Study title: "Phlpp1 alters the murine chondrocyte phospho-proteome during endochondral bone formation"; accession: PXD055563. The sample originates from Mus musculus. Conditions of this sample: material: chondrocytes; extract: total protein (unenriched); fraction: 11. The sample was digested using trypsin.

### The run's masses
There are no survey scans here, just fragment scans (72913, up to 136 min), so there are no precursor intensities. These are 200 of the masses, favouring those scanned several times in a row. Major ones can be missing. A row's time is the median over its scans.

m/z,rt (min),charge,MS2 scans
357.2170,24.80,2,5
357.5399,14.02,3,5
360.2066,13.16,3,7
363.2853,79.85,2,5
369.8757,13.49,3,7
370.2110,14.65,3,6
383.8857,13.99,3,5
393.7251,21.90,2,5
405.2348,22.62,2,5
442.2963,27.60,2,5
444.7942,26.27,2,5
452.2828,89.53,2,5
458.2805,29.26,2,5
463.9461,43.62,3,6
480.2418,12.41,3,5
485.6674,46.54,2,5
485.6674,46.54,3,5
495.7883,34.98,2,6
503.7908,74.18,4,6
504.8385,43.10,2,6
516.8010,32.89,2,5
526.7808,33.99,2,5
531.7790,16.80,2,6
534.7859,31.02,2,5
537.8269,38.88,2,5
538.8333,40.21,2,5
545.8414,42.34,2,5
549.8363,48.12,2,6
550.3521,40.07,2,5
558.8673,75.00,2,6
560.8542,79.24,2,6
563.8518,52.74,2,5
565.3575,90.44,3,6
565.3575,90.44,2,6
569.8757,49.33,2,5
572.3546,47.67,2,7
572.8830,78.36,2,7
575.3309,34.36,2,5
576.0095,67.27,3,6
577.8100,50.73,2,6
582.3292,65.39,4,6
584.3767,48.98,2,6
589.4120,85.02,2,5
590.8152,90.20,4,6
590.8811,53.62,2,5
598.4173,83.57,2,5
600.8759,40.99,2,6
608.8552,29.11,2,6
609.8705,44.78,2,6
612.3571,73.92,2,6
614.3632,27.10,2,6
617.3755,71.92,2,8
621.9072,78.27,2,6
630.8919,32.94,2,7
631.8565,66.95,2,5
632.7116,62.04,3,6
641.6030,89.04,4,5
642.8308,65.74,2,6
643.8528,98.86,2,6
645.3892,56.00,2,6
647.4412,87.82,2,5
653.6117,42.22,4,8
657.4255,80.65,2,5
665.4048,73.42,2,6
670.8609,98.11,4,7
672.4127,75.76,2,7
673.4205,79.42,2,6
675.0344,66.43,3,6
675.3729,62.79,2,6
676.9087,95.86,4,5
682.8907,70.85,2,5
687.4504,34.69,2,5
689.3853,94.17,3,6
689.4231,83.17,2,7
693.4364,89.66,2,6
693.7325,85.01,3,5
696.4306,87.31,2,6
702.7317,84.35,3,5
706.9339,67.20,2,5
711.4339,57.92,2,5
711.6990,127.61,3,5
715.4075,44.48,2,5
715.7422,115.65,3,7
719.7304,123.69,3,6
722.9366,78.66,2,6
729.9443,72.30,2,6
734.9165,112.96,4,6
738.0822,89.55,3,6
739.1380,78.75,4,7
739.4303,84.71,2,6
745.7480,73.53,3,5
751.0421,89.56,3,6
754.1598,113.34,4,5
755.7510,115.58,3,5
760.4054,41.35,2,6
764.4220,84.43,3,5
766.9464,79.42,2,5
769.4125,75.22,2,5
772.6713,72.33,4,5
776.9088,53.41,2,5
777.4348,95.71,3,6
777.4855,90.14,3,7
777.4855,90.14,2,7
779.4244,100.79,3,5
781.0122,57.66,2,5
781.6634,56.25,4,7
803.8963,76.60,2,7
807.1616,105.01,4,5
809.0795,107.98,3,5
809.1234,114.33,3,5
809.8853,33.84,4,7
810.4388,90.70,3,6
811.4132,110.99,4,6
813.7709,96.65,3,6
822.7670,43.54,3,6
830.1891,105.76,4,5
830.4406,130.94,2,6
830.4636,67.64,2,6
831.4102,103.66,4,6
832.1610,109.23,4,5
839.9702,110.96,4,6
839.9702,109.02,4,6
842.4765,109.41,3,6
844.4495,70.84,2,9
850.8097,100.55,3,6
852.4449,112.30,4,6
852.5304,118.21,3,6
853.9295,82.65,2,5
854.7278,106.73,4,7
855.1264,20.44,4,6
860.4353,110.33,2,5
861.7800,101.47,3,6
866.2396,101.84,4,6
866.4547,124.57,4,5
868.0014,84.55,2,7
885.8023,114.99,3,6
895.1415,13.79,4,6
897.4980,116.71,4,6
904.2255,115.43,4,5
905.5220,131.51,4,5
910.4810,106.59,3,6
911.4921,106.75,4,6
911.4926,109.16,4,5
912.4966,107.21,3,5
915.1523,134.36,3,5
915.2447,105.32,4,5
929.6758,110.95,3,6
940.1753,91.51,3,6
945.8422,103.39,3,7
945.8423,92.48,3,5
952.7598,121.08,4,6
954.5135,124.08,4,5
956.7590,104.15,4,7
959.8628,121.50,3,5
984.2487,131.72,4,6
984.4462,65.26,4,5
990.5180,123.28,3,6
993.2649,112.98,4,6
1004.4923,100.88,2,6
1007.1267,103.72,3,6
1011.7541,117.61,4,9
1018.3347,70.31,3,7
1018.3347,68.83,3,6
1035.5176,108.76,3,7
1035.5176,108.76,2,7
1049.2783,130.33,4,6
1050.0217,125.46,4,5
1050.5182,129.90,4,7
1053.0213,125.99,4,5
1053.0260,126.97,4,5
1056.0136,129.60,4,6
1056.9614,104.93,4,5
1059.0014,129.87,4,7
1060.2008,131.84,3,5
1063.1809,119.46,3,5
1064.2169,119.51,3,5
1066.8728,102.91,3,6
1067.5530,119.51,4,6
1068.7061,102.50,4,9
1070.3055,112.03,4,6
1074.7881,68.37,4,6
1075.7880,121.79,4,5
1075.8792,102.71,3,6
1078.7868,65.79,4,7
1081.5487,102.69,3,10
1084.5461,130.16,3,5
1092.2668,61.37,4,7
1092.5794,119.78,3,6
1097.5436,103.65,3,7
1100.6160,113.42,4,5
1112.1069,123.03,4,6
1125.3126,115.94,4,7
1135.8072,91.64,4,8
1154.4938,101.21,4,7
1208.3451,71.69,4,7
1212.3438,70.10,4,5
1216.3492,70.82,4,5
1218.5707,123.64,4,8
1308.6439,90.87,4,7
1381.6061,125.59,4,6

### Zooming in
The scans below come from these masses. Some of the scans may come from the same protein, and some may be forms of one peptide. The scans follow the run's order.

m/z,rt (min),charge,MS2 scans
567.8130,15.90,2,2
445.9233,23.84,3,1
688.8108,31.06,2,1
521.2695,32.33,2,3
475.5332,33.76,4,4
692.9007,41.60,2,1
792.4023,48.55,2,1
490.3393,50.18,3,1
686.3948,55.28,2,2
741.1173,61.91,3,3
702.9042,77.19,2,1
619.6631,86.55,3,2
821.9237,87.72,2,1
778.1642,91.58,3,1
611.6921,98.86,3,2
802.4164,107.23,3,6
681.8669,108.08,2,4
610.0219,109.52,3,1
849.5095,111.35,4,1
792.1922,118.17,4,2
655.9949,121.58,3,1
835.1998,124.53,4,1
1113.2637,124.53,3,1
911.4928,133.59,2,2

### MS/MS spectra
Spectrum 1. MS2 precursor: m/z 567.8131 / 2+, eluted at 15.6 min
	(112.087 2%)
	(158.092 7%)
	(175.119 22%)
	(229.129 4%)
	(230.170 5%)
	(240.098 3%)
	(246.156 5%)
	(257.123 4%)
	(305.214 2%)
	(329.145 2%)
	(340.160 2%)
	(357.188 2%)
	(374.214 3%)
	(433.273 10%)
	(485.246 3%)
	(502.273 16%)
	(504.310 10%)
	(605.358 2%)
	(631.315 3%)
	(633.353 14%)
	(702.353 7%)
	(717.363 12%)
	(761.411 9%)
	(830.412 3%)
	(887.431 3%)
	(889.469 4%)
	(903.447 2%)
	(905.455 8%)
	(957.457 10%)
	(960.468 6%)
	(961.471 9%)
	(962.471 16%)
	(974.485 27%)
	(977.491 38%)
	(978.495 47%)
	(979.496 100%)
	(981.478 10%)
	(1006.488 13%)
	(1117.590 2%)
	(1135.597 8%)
Putative peptide: [+304.2071]-QAEQQAR, 0.99
Interpreted peaks: [(112.087, "Imm-R-17"), (158.092, "y1-17"), (175.119, "y1"), (229.129, "y2-17"), (246.156, "y2"), (305.214, "whole tag"), (329.145, "AEQ internal"), (357.188, "y3-17"), (374.214, "y3"), (433.273, "b1"), (485.246, "y4-17"), (502.273, "y4"), (504.310, "b2"), (605.358, "a3"), (631.315, "y5"), (633.353, "b3"), (702.353, "y6"), (761.411, "b4"), (889.469, "b5")]

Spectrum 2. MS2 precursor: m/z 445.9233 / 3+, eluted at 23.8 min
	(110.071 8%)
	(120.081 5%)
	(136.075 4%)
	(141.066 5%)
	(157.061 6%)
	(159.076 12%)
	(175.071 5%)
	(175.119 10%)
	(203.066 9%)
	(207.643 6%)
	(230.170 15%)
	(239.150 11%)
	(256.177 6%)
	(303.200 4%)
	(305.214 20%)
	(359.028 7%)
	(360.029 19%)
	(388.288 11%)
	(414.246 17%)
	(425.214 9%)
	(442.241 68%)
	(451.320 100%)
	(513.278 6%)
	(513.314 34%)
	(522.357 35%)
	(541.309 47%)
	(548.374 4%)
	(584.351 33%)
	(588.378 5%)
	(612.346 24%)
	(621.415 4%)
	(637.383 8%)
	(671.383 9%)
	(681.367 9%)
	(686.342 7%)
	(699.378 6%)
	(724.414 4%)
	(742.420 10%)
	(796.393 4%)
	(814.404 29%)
Putative peptide: VRGEVASDAK[+304.2071], 0.99
Interpreted peaks: [(120.081, "b2-17(2+)"), (141.066, "AS-18 internal"), (159.076, "AS internal"), (175.071, "SD-28 internal"), (203.066, "SD internal"), (239.150, "b2-17"), (256.177, "b2"), (305.214, "whole tag"), (414.246, "a4"), (425.214, "b4-17"), (442.241, "b4"), (451.320, "y1"), (513.314, "a5"), (522.357, "y2"), (541.309, "b5"), (584.351, "a6"), (612.346, "b6"), (637.383, "y3"), (671.383, "a7"), (681.367, "b7-18"), (699.378, "b7"), (724.414, "y4"), (796.393, "b8-18"), (814.404, "b8")]

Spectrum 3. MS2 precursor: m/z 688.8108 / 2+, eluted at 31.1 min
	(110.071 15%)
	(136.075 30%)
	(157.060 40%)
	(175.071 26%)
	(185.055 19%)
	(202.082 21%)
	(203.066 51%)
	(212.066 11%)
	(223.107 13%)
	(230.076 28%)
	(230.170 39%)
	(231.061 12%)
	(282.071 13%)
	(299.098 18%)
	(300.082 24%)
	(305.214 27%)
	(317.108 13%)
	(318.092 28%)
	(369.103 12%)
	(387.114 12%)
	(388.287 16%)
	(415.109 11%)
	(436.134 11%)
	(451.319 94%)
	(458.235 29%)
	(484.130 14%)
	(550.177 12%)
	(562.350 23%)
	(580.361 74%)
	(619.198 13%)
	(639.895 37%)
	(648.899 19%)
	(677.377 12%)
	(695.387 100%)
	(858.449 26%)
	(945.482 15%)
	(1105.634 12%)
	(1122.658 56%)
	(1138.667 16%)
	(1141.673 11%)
Putative peptide: SDDNSYDEK[+304.2071], 0.99
Interpreted peaks: [(136.075, "Imm-Y"), (175.071, "a2"), (185.055, "b2-18"), (202.082, "NS internal"), (203.066, "b2"), (230.076, "DN internal"), (231.061, "DD internal"), (299.098, "DNS-18 internal"), (300.082, "b3-18"), (305.214, "whole tag"), (317.108, "DNS internal"), (318.092, "b3"), (415.109, "b4-17"), (451.319, "y1"), (562.350, "y2-18"), (580.361, "y2"), (677.377, "y3-18"), (695.387, "y3"), (858.449, "y4"), (945.482, "y5")]

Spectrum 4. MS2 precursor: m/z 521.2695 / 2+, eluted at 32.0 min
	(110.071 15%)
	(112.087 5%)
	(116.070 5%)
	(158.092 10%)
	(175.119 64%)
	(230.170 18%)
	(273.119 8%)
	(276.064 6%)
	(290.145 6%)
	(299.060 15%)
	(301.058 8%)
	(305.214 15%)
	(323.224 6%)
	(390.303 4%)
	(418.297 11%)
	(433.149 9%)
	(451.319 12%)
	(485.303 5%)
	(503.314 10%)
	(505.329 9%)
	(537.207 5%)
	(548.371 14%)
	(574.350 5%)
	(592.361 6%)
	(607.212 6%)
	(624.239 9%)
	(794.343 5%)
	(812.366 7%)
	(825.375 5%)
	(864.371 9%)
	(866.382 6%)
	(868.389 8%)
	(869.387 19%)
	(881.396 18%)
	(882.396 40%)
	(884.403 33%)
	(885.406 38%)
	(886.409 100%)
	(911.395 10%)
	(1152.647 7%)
Putative peptide: no confident match

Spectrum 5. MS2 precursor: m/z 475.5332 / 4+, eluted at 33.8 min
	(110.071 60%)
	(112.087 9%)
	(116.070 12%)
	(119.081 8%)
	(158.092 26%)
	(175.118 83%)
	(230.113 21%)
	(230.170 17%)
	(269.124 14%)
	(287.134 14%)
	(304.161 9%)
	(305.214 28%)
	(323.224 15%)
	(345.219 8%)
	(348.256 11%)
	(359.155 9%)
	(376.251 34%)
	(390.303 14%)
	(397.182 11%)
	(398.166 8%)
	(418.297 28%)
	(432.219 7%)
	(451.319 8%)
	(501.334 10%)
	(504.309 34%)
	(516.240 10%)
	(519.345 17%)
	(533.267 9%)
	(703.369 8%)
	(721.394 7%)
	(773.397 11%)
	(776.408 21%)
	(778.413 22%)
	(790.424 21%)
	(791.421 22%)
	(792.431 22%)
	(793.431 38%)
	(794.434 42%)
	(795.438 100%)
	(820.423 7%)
Putative peptide: none found

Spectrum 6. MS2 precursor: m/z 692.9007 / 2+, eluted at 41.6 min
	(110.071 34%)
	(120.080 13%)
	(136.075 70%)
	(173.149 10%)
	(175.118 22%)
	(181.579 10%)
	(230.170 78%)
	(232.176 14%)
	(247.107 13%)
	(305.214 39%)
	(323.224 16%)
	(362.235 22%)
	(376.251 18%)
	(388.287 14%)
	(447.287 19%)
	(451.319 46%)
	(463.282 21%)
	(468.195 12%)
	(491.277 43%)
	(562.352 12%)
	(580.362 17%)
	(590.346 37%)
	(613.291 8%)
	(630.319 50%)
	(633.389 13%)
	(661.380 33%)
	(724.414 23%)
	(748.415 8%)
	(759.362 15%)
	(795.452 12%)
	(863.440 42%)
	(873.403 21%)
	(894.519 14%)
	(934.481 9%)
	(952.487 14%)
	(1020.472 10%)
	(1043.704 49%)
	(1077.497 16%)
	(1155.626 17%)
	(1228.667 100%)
Relative to scan 2, the neutral mass is about 49.04 Da heavier. Recurring here: that scan's y1 and y4. Moved by the same mass: that scan's b4 to 491.277 (b2 here), b5 to 590.346 (b3 here), b6 to 661.380 (b4 here), b7 to 748.415 (b5 here), b8 to 863.440 (b6 here).
Putative peptide: [+304.2071]-GEVASDAK[+304.2071], 0.99
Interpreted peaks: [(305.214, "whole tag"), (362.235, "b1"), (451.319, "y1"), (463.282, "a2"), (491.277, "b2"), (562.352, "a3"), (590.346, "b3"), (633.389, "a4"), (661.380, "b4"), (724.414, "y4"), (748.415, "b5"), (795.452, "y5"), (863.440, "b6"), (894.519, "y6"), (934.481, "b7")]

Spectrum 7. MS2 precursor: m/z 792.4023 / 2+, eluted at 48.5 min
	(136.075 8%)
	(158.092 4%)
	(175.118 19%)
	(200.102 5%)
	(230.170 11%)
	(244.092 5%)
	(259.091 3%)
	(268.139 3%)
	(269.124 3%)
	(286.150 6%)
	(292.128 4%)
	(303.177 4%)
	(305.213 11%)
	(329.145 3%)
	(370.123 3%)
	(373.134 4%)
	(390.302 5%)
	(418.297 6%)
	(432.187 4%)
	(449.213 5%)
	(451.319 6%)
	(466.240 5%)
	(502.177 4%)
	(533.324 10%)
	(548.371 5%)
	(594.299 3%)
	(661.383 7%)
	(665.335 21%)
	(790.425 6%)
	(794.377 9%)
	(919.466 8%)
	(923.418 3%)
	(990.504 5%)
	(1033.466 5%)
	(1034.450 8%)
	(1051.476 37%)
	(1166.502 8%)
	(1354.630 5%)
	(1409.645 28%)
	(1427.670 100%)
Putative peptide: [+304.2071]-LDQEEAQYQR, 0.99
Interpreted peaks: [(136.075, "Imm-Y"), (158.092, "y1-17"), (175.118, "y1"), (200.102, "AQ internal"), (244.092, "DQ internal"), (259.091, "EE internal"), (286.150, "y2-17"), (292.128, "QY internal"), (303.177, "y2"), (305.213, "whole tag"), (329.145, "EAQ internal"), (373.134, "DQE internal"), (390.302, "a1"), (418.297, "b1"), (449.213, "y3-17"), (466.240, "y3"), (502.177, "DQEE internal"), (533.324, "b2"), (594.299, "y4"), (661.383, "b3"), (665.335, "y5"), (790.425, "b4"), (794.377, "y6"), (919.466, "b5"), (923.418, "y7"), (990.504, "b6"), (1033.466, "y8-18"), (1034.450, "y8-17"), (1051.476, "y8"), (1166.502, "y9")]

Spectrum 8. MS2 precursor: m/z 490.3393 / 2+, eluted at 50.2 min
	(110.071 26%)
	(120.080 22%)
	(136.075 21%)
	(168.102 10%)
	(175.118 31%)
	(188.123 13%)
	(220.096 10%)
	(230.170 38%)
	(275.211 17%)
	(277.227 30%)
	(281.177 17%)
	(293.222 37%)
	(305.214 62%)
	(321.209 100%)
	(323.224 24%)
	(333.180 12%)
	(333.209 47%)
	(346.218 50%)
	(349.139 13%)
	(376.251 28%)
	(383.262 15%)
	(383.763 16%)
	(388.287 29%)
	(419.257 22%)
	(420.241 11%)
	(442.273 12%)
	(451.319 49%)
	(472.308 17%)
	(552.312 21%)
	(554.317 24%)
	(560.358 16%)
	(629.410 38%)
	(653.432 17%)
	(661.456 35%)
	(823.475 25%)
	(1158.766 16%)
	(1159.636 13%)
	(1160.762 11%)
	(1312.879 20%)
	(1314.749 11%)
Putative peptide: none found

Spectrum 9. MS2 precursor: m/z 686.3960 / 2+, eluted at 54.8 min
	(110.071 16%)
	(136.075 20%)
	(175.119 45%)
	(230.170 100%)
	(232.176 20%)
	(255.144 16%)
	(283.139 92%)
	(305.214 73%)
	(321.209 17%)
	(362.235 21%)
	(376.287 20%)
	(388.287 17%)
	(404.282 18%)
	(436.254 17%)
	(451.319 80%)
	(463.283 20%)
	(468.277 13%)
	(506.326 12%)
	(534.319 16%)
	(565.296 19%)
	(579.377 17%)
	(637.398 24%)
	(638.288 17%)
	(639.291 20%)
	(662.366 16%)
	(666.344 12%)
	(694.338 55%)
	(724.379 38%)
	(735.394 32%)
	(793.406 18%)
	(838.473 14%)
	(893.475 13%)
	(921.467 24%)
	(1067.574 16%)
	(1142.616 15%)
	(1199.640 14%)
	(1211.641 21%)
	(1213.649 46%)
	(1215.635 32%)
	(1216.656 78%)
Putative peptide: [+304.2071]-GTASNWK[+304.2071], 0.99
Interpreted peaks: [(305.214, "whole tag"), (362.235, "b1"), (451.319, "y1"), (463.283, "b2"), (506.326, "a3"), (534.319, "b3"), (637.398, "y2"), (735.394, "b5"), (838.473, "y4"), (893.475, "a6"), (921.467, "b6")]

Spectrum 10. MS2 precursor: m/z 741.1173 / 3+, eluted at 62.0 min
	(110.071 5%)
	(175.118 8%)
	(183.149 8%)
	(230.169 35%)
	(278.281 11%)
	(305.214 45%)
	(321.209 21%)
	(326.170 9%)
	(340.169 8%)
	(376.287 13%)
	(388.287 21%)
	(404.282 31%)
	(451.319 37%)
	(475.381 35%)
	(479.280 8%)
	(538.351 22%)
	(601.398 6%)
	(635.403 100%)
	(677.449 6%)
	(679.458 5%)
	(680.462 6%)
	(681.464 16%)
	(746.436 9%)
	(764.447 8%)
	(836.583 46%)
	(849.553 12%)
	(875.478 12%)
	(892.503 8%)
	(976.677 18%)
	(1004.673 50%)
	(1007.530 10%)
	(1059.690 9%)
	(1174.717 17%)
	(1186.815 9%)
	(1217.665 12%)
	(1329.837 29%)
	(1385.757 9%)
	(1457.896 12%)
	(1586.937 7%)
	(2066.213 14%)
Putative peptide: [+304.2071]-VK[+304.2071]PAPIDQEPSK[+304.2071], 0.99
Interpreted peaks: [(305.214, "whole tag"), (326.170, "PID internal"), (376.287, "a1"), (404.282, "b1"), (451.319, "y1"), (538.351, "y2"), (601.398, "K[+304.2071]PA internal"), (635.403, "y3"), (746.436, "y4-18"), (764.447, "y4"), (836.583, "b2"), (875.478, "y5-17"), (892.503, "y5"), (976.677, "a4"), (1004.673, "b4"), (1007.530, "y6"), (1217.665, "y8"), (1329.837, "b7"), (1385.757, "y10"), (1457.896, "b8"), (1586.937, "b9")]

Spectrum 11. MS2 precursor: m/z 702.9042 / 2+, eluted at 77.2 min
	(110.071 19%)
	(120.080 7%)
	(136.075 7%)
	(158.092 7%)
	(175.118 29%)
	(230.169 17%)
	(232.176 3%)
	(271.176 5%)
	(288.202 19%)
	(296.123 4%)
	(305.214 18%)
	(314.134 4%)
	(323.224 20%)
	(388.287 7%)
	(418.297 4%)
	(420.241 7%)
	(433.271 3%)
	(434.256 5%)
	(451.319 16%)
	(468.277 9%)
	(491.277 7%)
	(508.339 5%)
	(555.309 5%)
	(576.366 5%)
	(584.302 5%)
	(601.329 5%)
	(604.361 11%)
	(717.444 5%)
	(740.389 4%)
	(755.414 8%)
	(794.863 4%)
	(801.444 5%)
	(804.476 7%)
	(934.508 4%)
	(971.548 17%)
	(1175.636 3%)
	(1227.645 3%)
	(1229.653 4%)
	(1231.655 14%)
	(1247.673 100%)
Putative peptide: [+304.2071]-EGILSPSELR, 0.99
Interpreted peaks: [(158.092, "y1-17"), (175.118, "y1"), (271.176, "y2-17"), (288.202, "y2"), (296.123, "PSE-18 internal"), (305.214, "whole tag"), (314.134, "PSE internal"), (434.256, "b1"), (491.277, "b2"), (576.366, "a3"), (584.302, "y5-17"), (601.329, "y5"), (604.361, "b3"), (717.444, "b4"), (801.444, "y7"), (804.476, "b5"), (971.548, "y9")]

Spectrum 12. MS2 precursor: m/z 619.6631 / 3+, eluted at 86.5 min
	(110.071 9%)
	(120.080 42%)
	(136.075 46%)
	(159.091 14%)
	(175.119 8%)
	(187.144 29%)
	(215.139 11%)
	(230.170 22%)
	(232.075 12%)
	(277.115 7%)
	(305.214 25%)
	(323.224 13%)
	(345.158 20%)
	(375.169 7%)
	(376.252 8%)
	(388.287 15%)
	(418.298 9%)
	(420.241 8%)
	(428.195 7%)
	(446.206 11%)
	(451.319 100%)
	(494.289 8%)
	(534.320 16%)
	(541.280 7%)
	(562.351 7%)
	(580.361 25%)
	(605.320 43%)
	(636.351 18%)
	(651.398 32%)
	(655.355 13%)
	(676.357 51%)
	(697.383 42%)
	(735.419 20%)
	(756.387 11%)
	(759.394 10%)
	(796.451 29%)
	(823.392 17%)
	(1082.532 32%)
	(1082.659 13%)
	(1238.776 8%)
Putative peptide: TIC[+57.0215]AILENYQAEK[+304.2071], 0.99
Interpreted peaks: [(136.075, "Imm-Y"), (187.144, "a2"), (215.139, "b2"), (305.214, "whole tag"), (345.158, "IC[+57.0215]A internal"), (375.169, "b3"), (428.195, "b4-18"), (446.206, "b4"), (451.319, "y1"), (541.280, "b5-18"), (562.351, "y2-18"), (580.361, "y2"), (651.398, "y3"), (697.383, "y9-18(2+)")]

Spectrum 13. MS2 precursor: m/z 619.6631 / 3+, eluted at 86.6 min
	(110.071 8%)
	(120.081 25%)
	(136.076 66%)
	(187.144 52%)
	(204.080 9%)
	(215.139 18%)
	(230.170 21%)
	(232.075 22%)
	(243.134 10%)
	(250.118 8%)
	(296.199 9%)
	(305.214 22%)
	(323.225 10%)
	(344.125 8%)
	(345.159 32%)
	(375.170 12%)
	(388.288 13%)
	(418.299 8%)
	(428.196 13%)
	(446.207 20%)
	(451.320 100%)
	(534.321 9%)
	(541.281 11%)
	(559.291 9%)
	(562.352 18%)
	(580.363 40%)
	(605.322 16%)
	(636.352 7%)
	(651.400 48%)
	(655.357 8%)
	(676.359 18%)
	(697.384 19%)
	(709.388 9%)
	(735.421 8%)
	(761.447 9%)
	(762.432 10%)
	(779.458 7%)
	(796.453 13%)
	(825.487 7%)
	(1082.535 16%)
The same precursor as scan 12 and at about the same time. The peaks in common include that scan's b2, b3, b4, y1, y2 and y3.
Putative peptide: TIC[+57.0215]AILENYQAEK[+304.2071], 0.99
Interpreted peaks: [(136.076, "Imm-Y"), (187.144, "a2"), (204.080, "C[+57.0215]A-28 internal"), (215.139, "b2"), (232.075, "C[+57.0215]A internal"), (243.134, "LE internal"), (305.214, "whole tag"), (345.159, "IC[+57.0215]A internal"), (375.170, "b3"), (428.196, "b4-18"), (446.207, "b4"), (451.320, "y1"), (541.281, "b5-18"), (559.291, "b5"), (562.352, "y2-18"), (580.363, "y2"), (651.400, "y3"), (697.384, "y9-18(2+)"), (761.447, "y4-18"), (762.432, "y4-17"), (779.458, "y4")]

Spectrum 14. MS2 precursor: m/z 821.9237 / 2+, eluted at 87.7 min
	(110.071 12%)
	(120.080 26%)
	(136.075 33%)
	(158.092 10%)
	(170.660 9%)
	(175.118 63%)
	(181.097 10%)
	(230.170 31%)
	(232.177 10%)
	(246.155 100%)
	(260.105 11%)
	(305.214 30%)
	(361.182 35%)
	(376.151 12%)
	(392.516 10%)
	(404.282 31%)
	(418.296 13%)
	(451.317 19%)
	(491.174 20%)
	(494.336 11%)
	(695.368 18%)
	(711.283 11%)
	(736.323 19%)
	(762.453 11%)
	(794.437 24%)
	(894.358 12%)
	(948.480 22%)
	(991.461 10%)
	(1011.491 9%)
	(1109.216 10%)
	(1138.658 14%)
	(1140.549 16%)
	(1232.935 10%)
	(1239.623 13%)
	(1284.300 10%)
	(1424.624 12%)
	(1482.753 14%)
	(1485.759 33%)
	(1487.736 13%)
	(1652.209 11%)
Putative peptide: [+304.2071]-FQDVLPYDDAR, 0.99
Interpreted peaks: [(120.080, "Imm-F"), (136.075, "Imm-Y"), (158.092, "y1-17"), (175.118, "y1"), (246.155, "y2"), (305.214, "whole tag"), (361.182, "y3"), (376.151, "PYD internal"), (491.174, "PYDD internal"), (695.368, "b3"), (736.323, "y6"), (794.437, "b4"), (948.480, "y8")]

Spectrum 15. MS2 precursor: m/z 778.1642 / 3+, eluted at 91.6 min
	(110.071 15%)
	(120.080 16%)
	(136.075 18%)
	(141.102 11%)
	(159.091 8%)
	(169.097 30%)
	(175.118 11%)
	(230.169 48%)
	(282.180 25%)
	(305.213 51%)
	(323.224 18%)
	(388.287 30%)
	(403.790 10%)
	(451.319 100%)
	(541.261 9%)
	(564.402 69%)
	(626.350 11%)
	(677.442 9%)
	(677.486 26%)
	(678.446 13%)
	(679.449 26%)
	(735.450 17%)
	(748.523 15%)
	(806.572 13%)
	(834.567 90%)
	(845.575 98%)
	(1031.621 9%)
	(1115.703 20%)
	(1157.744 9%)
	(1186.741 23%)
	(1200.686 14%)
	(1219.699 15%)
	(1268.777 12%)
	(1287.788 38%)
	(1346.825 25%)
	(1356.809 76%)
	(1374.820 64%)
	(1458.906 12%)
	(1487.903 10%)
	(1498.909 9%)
Putative peptide: [+304.2071]-PK[+304.2071]PPSATSIPAILK[+304.2071], 0.99
Interpreted peaks: [(141.102, "PA-28 internal"), (169.097, "PA internal"), (282.180, "IPA internal"), (305.213, "whole tag"), (451.319, "y1"), (541.261, "PPSATS internal"), (564.402, "y2"), (677.486, "y3"), (735.450, "b9-18(2+)"), (748.523, "y4"), (806.572, "a2"), (834.567, "b2"), (845.575, "y5"), (1115.703, "b5"), (1186.741, "b6"), (1287.788, "b7"), (1346.825, "a8"), (1356.809, "b8-18"), (1374.820, "b8"), (1487.903, "b9"), (1498.909, "y12")]

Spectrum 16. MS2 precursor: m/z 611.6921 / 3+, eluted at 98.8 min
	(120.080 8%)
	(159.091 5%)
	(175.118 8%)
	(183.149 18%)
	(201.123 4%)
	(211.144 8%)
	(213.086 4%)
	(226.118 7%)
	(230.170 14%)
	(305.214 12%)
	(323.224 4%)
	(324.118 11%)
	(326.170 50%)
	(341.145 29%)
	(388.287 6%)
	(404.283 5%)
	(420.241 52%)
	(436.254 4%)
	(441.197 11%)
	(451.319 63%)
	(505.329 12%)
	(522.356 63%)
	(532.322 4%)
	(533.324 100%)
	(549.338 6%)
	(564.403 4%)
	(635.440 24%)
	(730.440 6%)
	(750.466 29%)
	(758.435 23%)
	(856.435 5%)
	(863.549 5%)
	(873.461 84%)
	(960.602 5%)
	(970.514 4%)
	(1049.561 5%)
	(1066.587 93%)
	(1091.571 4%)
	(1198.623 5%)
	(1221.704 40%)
Putative peptide: [+304.2071]-DLPQDPLDLAK[+304.2071], 0.99
Interpreted peaks: [(183.149, "LP-28 internal"), (211.144, "LP internal"), (213.086, "DP internal"), (226.118, "PQ internal"), (305.214, "whole tag"), (326.170, "DPL internal"), (341.145, "PQD internal"), (420.241, "b1"), (441.197, "DPLD internal"), (451.319, "y1"), (505.329, "a2"), (522.356, "y2"), (533.324, "b2"), (635.440, "y3"), (730.440, "a4"), (750.466, "y4"), (758.435, "b4"), (856.435, "b5-17"), (863.549, "y5"), (873.461, "b5"), (960.602, "y6"), (970.514, "b6"), (1198.623, "b8")]

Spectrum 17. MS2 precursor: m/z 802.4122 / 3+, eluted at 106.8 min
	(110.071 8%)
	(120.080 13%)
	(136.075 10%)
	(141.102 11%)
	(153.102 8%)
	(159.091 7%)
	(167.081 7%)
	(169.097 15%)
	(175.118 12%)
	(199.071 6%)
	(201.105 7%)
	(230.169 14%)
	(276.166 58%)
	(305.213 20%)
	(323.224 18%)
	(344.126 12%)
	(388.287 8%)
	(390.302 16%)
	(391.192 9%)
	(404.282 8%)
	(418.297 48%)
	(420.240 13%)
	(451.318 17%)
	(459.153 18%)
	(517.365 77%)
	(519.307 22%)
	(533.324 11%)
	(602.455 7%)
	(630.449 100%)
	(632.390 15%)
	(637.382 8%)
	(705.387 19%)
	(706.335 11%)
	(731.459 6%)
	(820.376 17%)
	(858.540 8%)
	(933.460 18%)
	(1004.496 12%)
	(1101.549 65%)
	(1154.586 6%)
Putative peptide: [+304.2071]-LVLPMDDSEPALNSLDDTR, 0.99
Interpreted peaks: [(141.102, "PA-28 internal"), (169.097, "PA internal"), (175.118, "y1"), (276.166, "y2"), (305.213, "whole tag"), (344.126, "PMD internal"), (390.302, "a1"), (391.192, "y3"), (418.297, "b1"), (459.153, "PMDD internal"), (517.365, "b2"), (602.455, "a3"), (630.449, "b3"), (706.335, "y6"), (820.376, "y7"), (858.540, "b5"), (933.460, "y8"), (1004.496, "y9"), (1101.549, "y10")]

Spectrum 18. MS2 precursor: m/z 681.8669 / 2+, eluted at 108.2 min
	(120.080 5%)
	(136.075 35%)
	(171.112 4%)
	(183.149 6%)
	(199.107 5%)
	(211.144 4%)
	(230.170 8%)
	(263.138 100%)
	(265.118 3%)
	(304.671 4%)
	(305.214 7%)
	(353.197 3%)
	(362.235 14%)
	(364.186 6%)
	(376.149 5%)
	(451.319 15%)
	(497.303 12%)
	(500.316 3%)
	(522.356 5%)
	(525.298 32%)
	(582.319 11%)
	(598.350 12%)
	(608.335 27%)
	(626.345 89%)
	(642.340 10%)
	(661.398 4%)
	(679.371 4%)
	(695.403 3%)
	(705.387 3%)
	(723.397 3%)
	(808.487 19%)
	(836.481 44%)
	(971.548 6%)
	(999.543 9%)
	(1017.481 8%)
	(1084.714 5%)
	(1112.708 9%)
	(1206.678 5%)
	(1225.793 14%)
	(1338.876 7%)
Putative peptide: [+304.2071]-GYTPIYTPF, 0.99
Interpreted peaks: [(120.080, "Imm-F"), (136.075, "Imm-Y"), (171.112, "TP-28 internal"), (183.149, "PI-28 internal"), (199.107, "TP internal"), (211.144, "PI internal"), (263.138, "y2"), (265.118, "YT internal"), (305.214, "whole tag"), (362.235, "b1"), (364.186, "y3"), (497.303, "a2"), (525.298, "b2"), (598.350, "a3"), (608.335, "b3-18"), (626.345, "b3"), (695.403, "a4"), (705.387, "b4-18"), (723.397, "b4"), (808.487, "a5"), (836.481, "b5"), (971.548, "a6"), (999.543, "b6")]

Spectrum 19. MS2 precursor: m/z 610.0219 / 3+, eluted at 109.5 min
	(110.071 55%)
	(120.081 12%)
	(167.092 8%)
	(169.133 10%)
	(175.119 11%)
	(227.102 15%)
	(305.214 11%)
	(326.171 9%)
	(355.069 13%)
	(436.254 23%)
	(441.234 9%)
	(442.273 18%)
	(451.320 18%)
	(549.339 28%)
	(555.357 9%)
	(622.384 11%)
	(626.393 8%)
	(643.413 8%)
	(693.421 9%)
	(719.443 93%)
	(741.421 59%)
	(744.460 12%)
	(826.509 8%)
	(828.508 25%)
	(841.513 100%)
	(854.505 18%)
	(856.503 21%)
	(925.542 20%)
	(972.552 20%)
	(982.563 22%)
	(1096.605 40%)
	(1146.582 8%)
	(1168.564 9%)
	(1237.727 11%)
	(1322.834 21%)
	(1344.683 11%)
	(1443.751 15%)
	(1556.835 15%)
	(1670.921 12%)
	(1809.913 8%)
Putative peptide: [+304.2071]-MLLGHMPTIELLR, 0.99
Interpreted peaks: [(110.071, "Imm-H"), (175.119, "y1"), (305.214, "whole tag"), (436.254, "b1"), (441.234, "PTIE internal"), (549.339, "b2"), (643.413, "y5"), (719.443, "b4"), (744.460, "y6"), (828.508, "a5"), (841.513, "y7"), (856.503, "b5"), (972.552, "y8")]

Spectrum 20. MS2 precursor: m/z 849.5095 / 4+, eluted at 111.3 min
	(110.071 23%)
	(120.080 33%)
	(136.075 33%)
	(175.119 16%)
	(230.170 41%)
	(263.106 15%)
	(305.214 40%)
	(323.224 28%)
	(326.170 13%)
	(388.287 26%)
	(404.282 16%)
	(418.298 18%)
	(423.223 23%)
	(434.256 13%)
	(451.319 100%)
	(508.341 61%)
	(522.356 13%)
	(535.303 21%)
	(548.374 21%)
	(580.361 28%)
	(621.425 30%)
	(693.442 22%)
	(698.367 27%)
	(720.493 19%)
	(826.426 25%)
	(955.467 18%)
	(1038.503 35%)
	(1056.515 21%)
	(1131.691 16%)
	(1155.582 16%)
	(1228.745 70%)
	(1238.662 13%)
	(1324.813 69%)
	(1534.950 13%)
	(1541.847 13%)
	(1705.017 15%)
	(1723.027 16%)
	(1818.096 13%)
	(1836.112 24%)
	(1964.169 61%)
Putative peptide: [+304.2071]-MTLELK[+304.2071]PLSTLQPGVNSGTVVLGK[+304.2071], 0.90
Interpreted peaks: [(305.214, "whole tag"), (451.319, "y1"), (508.341, "y2"), (621.425, "y3"), (720.493, "y4"), (1324.813, "b6"), (1534.950, "b8"), (1705.017, "b10-18"), (1723.027, "b10"), (1818.096, "b11-18"), (1836.112, "b11"), (1964.169, "b12")]
Apparently also in the isolation window: [+304.2071]-ETYQETVYPPLDILEK[+304.2071]/3 at m/z 849.47, with b2 535.303, y2 580.361, y3 693.442, b3 698.367, b4 826.426, b5 955.467, b6 1056.515, y7 1131.691, b7 1155.582, y8 1228.745

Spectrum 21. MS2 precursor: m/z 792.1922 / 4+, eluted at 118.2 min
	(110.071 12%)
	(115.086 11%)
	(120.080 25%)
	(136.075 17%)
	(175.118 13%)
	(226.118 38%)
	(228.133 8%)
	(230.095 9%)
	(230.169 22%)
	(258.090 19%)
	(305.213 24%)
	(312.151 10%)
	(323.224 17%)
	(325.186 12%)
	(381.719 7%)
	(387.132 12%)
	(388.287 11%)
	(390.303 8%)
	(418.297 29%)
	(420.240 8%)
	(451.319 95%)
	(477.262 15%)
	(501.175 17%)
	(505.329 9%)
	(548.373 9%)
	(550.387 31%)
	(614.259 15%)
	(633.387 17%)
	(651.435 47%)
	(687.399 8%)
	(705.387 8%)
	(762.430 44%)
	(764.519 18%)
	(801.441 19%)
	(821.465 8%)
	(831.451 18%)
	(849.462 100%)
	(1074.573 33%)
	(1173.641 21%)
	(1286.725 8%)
Putative peptide: [+304.2071]-LSQESPQVLLNQFPC[+57.0215]ENLLTVK[+304.2071], 0.99
Interpreted peaks: [(120.080, "Imm-F"), (226.118, "PQ internal"), (228.133, "QV internal"), (230.095, "PC[+57.0215]-28 internal"), (258.090, "PC[+57.0215] internal"), (305.213, "whole tag"), (325.186, "PQV internal"), (387.132, "PC[+57.0215]E internal"), (390.303, "a1"), (418.297, "b1"), (451.319, "y1"), (501.175, "PC[+57.0215]EN internal"), (505.329, "b2"), (550.387, "y2"), (614.259, "PC[+57.0215]ENL internal"), (633.387, "b3"), (651.435, "y3"), (762.430, "b4"), (764.519, "y4"), (821.465, "a5"), (831.451, "b5-18"), (849.462, "b5"), (1074.573, "b7"), (1173.641, "b8"), (1286.725, "b9")]

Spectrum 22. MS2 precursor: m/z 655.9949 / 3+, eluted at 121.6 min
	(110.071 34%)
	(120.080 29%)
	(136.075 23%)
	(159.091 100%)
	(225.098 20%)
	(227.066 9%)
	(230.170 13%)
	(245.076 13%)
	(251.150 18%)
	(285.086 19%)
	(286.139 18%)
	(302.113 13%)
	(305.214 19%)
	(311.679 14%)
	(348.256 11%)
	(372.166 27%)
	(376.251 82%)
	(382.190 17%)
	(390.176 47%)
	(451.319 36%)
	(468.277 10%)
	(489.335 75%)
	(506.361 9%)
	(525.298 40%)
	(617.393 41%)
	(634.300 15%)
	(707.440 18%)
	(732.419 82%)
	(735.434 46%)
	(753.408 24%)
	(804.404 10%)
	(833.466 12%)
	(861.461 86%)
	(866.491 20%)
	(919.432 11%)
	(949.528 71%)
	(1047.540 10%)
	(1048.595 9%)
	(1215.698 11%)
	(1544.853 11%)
Putative peptide: [+304.2071]-ALQDEWDAVMLHSF, 0.99
Interpreted peaks: [(110.071, "Imm-H"), (120.080, "Imm-F"), (159.091, "Imm-W"), (225.098, "HS internal"), (227.066, "DE-18 internal"), (245.076, "DE internal"), (251.150, "LH internal"), (286.139, "DAV internal"), (302.113, "WD internal"), (305.214, "whole tag"), (348.256, "a1"), (372.166, "y3-18"), (376.251, "b1"), (382.190, "MLH internal"), (390.176, "y3"), (489.335, "b2"), (617.393, "b3"), (634.300, "y5"), (732.419, "b4"), (804.404, "y7"), (833.466, "a5"), (861.461, "b5"), (919.432, "y8"), (1047.540, "b6")]

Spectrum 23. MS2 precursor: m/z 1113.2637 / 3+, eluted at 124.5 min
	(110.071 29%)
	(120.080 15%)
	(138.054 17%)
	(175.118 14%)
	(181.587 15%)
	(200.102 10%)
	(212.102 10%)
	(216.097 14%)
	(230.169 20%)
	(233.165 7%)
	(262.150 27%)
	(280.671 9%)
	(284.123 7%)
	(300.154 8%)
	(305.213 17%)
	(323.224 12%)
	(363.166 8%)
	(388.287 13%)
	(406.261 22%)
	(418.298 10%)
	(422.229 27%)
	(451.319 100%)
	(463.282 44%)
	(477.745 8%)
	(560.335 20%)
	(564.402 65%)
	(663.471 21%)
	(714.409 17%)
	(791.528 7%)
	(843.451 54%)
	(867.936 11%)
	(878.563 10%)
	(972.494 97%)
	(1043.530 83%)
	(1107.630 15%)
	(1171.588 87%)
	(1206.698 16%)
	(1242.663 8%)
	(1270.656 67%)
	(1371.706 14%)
Putative peptide: [+304.2071]-TGPPGEEAQVTSQFIADVVDNSQVIK[+304.2071], 0.99
Interpreted peaks: [(120.080, "Imm-F"), (200.102, "AQ internal"), (216.097, "SQ internal"), (284.123, "PGE internal"), (300.154, "IAD internal"), (305.213, "whole tag"), (363.166, "SQF internal"), (406.261, "b1"), (451.319, "y1"), (463.282, "b2"), (560.335, "b3"), (564.402, "y2"), (663.471, "y3"), (714.409, "b5"), (791.528, "y4"), (843.451, "b6"), (878.563, "y5"), (972.494, "b7"), (1043.530, "b8"), (1107.630, "y7"), (1171.588, "b9"), (1206.698, "y8"), (1242.663, "a10"), (1270.656, "b10"), (1371.706, "b11")]

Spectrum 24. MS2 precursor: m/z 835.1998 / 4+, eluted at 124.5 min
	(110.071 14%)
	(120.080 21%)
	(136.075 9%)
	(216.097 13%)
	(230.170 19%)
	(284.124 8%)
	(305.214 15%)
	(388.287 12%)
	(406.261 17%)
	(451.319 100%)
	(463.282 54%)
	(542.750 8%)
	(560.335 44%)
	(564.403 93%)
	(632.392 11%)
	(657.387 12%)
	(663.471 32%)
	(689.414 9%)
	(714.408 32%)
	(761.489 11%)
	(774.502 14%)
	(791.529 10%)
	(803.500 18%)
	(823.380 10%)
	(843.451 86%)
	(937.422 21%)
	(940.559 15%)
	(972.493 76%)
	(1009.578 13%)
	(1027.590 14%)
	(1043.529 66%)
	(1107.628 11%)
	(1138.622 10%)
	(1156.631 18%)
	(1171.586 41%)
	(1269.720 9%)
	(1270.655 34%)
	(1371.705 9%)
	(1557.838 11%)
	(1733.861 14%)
Same neutral mass as scan 23, at another charge and at about the same time. Recurring here: that scan's b9, b10, b11, y1, y2, y3, y4 and y7.
Putative peptide: [+304.2071]-TGPPGEEAQVTSQFIADVVDNSQVIK[+304.2071], 0.99
Interpreted peaks: [(120.080, "Imm-F"), (216.097, "SQ internal"), (284.124, "PGE internal"), (305.214, "whole tag"), (406.261, "b1"), (451.319, "y1"), (463.282, "b2"), (560.335, "b3"), (564.403, "y2"), (657.387, "b4"), (663.471, "y3"), (714.408, "b5"), (774.502, "y4-17"), (791.529, "y4"), (843.451, "b6"), (972.493, "b7"), (1043.529, "b8"), (1107.628, "y7"), (1171.586, "b9"), (1270.655, "b10"), (1371.705, "b11"), (1733.861, "b14")]

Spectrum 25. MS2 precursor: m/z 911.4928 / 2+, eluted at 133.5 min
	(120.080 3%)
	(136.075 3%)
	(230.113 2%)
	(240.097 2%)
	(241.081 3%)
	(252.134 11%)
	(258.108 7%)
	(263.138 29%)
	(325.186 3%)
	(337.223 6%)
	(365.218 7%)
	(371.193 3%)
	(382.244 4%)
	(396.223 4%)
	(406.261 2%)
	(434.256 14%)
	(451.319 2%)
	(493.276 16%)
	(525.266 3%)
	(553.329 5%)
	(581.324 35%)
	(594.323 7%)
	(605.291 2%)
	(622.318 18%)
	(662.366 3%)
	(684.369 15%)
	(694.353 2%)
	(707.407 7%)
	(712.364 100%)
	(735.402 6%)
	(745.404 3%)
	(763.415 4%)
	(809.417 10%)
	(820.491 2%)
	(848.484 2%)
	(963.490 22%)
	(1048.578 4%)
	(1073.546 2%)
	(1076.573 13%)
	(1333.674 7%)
Putative peptide: [+304.2071]-EFMPPGLQELIPF, 0.99
Interpreted peaks: [(120.080, "Imm-F"), (230.113, "QE-28 internal"), (240.097, "QE-18 internal"), (252.134, "PPG internal"), (258.108, "QE internal"), (263.138, "y2"), (365.218, "PPGL internal"), (371.193, "LQE internal"), (396.223, "PGLQ internal"), (406.261, "a1"), (434.256, "b1"), (493.276, "PPGLQ internal"), (525.266, "PGLQE internal"), (553.329, "a2"), (581.324, "b2"), (622.318, "PPGLQE internal"), (684.369, "a3"), (694.353, "b3-18"), (712.364, "b3"), (809.417, "b4"), (963.490, "b6"), (1048.578, "a7"), (1076.573, "b7"), (1333.674, "b9")]

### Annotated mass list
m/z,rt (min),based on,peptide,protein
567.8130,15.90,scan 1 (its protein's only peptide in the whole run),[+304.2071]-QAEQQAR,Tfdp1 (rests on one peptide)
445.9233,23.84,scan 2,VRGEVASDAK[+304.2071],Lgals1
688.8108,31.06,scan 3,SDDNSYDEK[+304.2071],Sars1
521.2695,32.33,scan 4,not assigned,-
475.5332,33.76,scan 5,not assigned,-
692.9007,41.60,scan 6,[+304.2071]-GEVASDAK[+304.2071],Lgals1
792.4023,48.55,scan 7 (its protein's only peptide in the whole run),[+304.2071]-LDQEEAQYQR,Becn1 (rests on one peptide)
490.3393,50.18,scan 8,not assigned,-
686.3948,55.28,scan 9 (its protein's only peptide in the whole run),[+304.2071]-GTASNWK[+304.2071],Gatad2a (rests on one peptide)
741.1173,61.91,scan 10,[+304.2071]-VK[+304.2071]PAPIDQEPSK[+304.2071],Sars1
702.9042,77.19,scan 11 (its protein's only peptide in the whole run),[+304.2071]-EGILSPSELR,Arhgef12 (rests on one peptide)
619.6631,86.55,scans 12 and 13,TIC[+57.0215]AILENYQAEK[+304.2071],Sars1
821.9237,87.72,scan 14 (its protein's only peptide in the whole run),[+304.2071]-FQDVLPYDDAR,Ptpn21 (rests on one peptide)
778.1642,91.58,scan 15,[+304.2071]-PK[+304.2071]PPSATSIPAILK[+304.2071],Prpf19
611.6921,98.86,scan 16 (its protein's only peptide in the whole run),[+304.2071]-DLPQDPLDLAK[+304.2071],Ecsit (rests on one peptide)
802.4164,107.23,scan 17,[+304.2071]-LVLPMDDSEPALNSLDDTR,Slc9a6
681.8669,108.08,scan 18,[+304.2071]-GYTPIYTPF,Sars1
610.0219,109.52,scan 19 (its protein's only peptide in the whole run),[+304.2071]-MLLGHMPTIELLR,Pcid2 (rests on one peptide)
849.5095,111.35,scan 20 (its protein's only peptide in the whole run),[+304.2071]-MTLELK[+304.2071]PLSTLQPGVNSGTVVLGK[+304.2071],Ttc5 (rests on one peptide)
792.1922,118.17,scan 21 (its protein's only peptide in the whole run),[+304.2071]-LSQESPQVLLNQFPC[+57.0215]ENLLTVK[+304.2071],Ttll12 (rests on one peptide)
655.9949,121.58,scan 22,[+304.2071]-ALQDEWDAVMLHSF,Prpf19
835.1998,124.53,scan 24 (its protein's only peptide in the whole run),[+304.2071]-TGPPGEEAQVTSQFIADVVDNSQVIK[+304.2071],Exosc8 (rests on one peptide)
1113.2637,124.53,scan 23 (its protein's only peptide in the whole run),[+304.2071]-TGPPGEEAQVTSQFIADVVDNSQVIK[+304.2071],Exosc8 (rests on one peptide)
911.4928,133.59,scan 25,[+304.2071]-EFMPPGLQELIPF,Sars1

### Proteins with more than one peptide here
- Scans 2 and 6: 2 peptides of Galectin-1 (Lgals1, P16045). These scans cover residues 20-29 of its 135 residues.
- Scans 3, 10, 12, 13, 18 and 25: 5 peptides of Serine--tRNA ligase, cytoplasmic (Sars1, P26638). These scans cover residues 219-227, 258-266, 436-448 and 458-482 of its 512 residues.
- Scans 15 and 22: 2 peptides of Pre-mRNA-processing factor 19 (Prpf19, Q99KP6). These scans cover residues 63-90 of its 504 residues.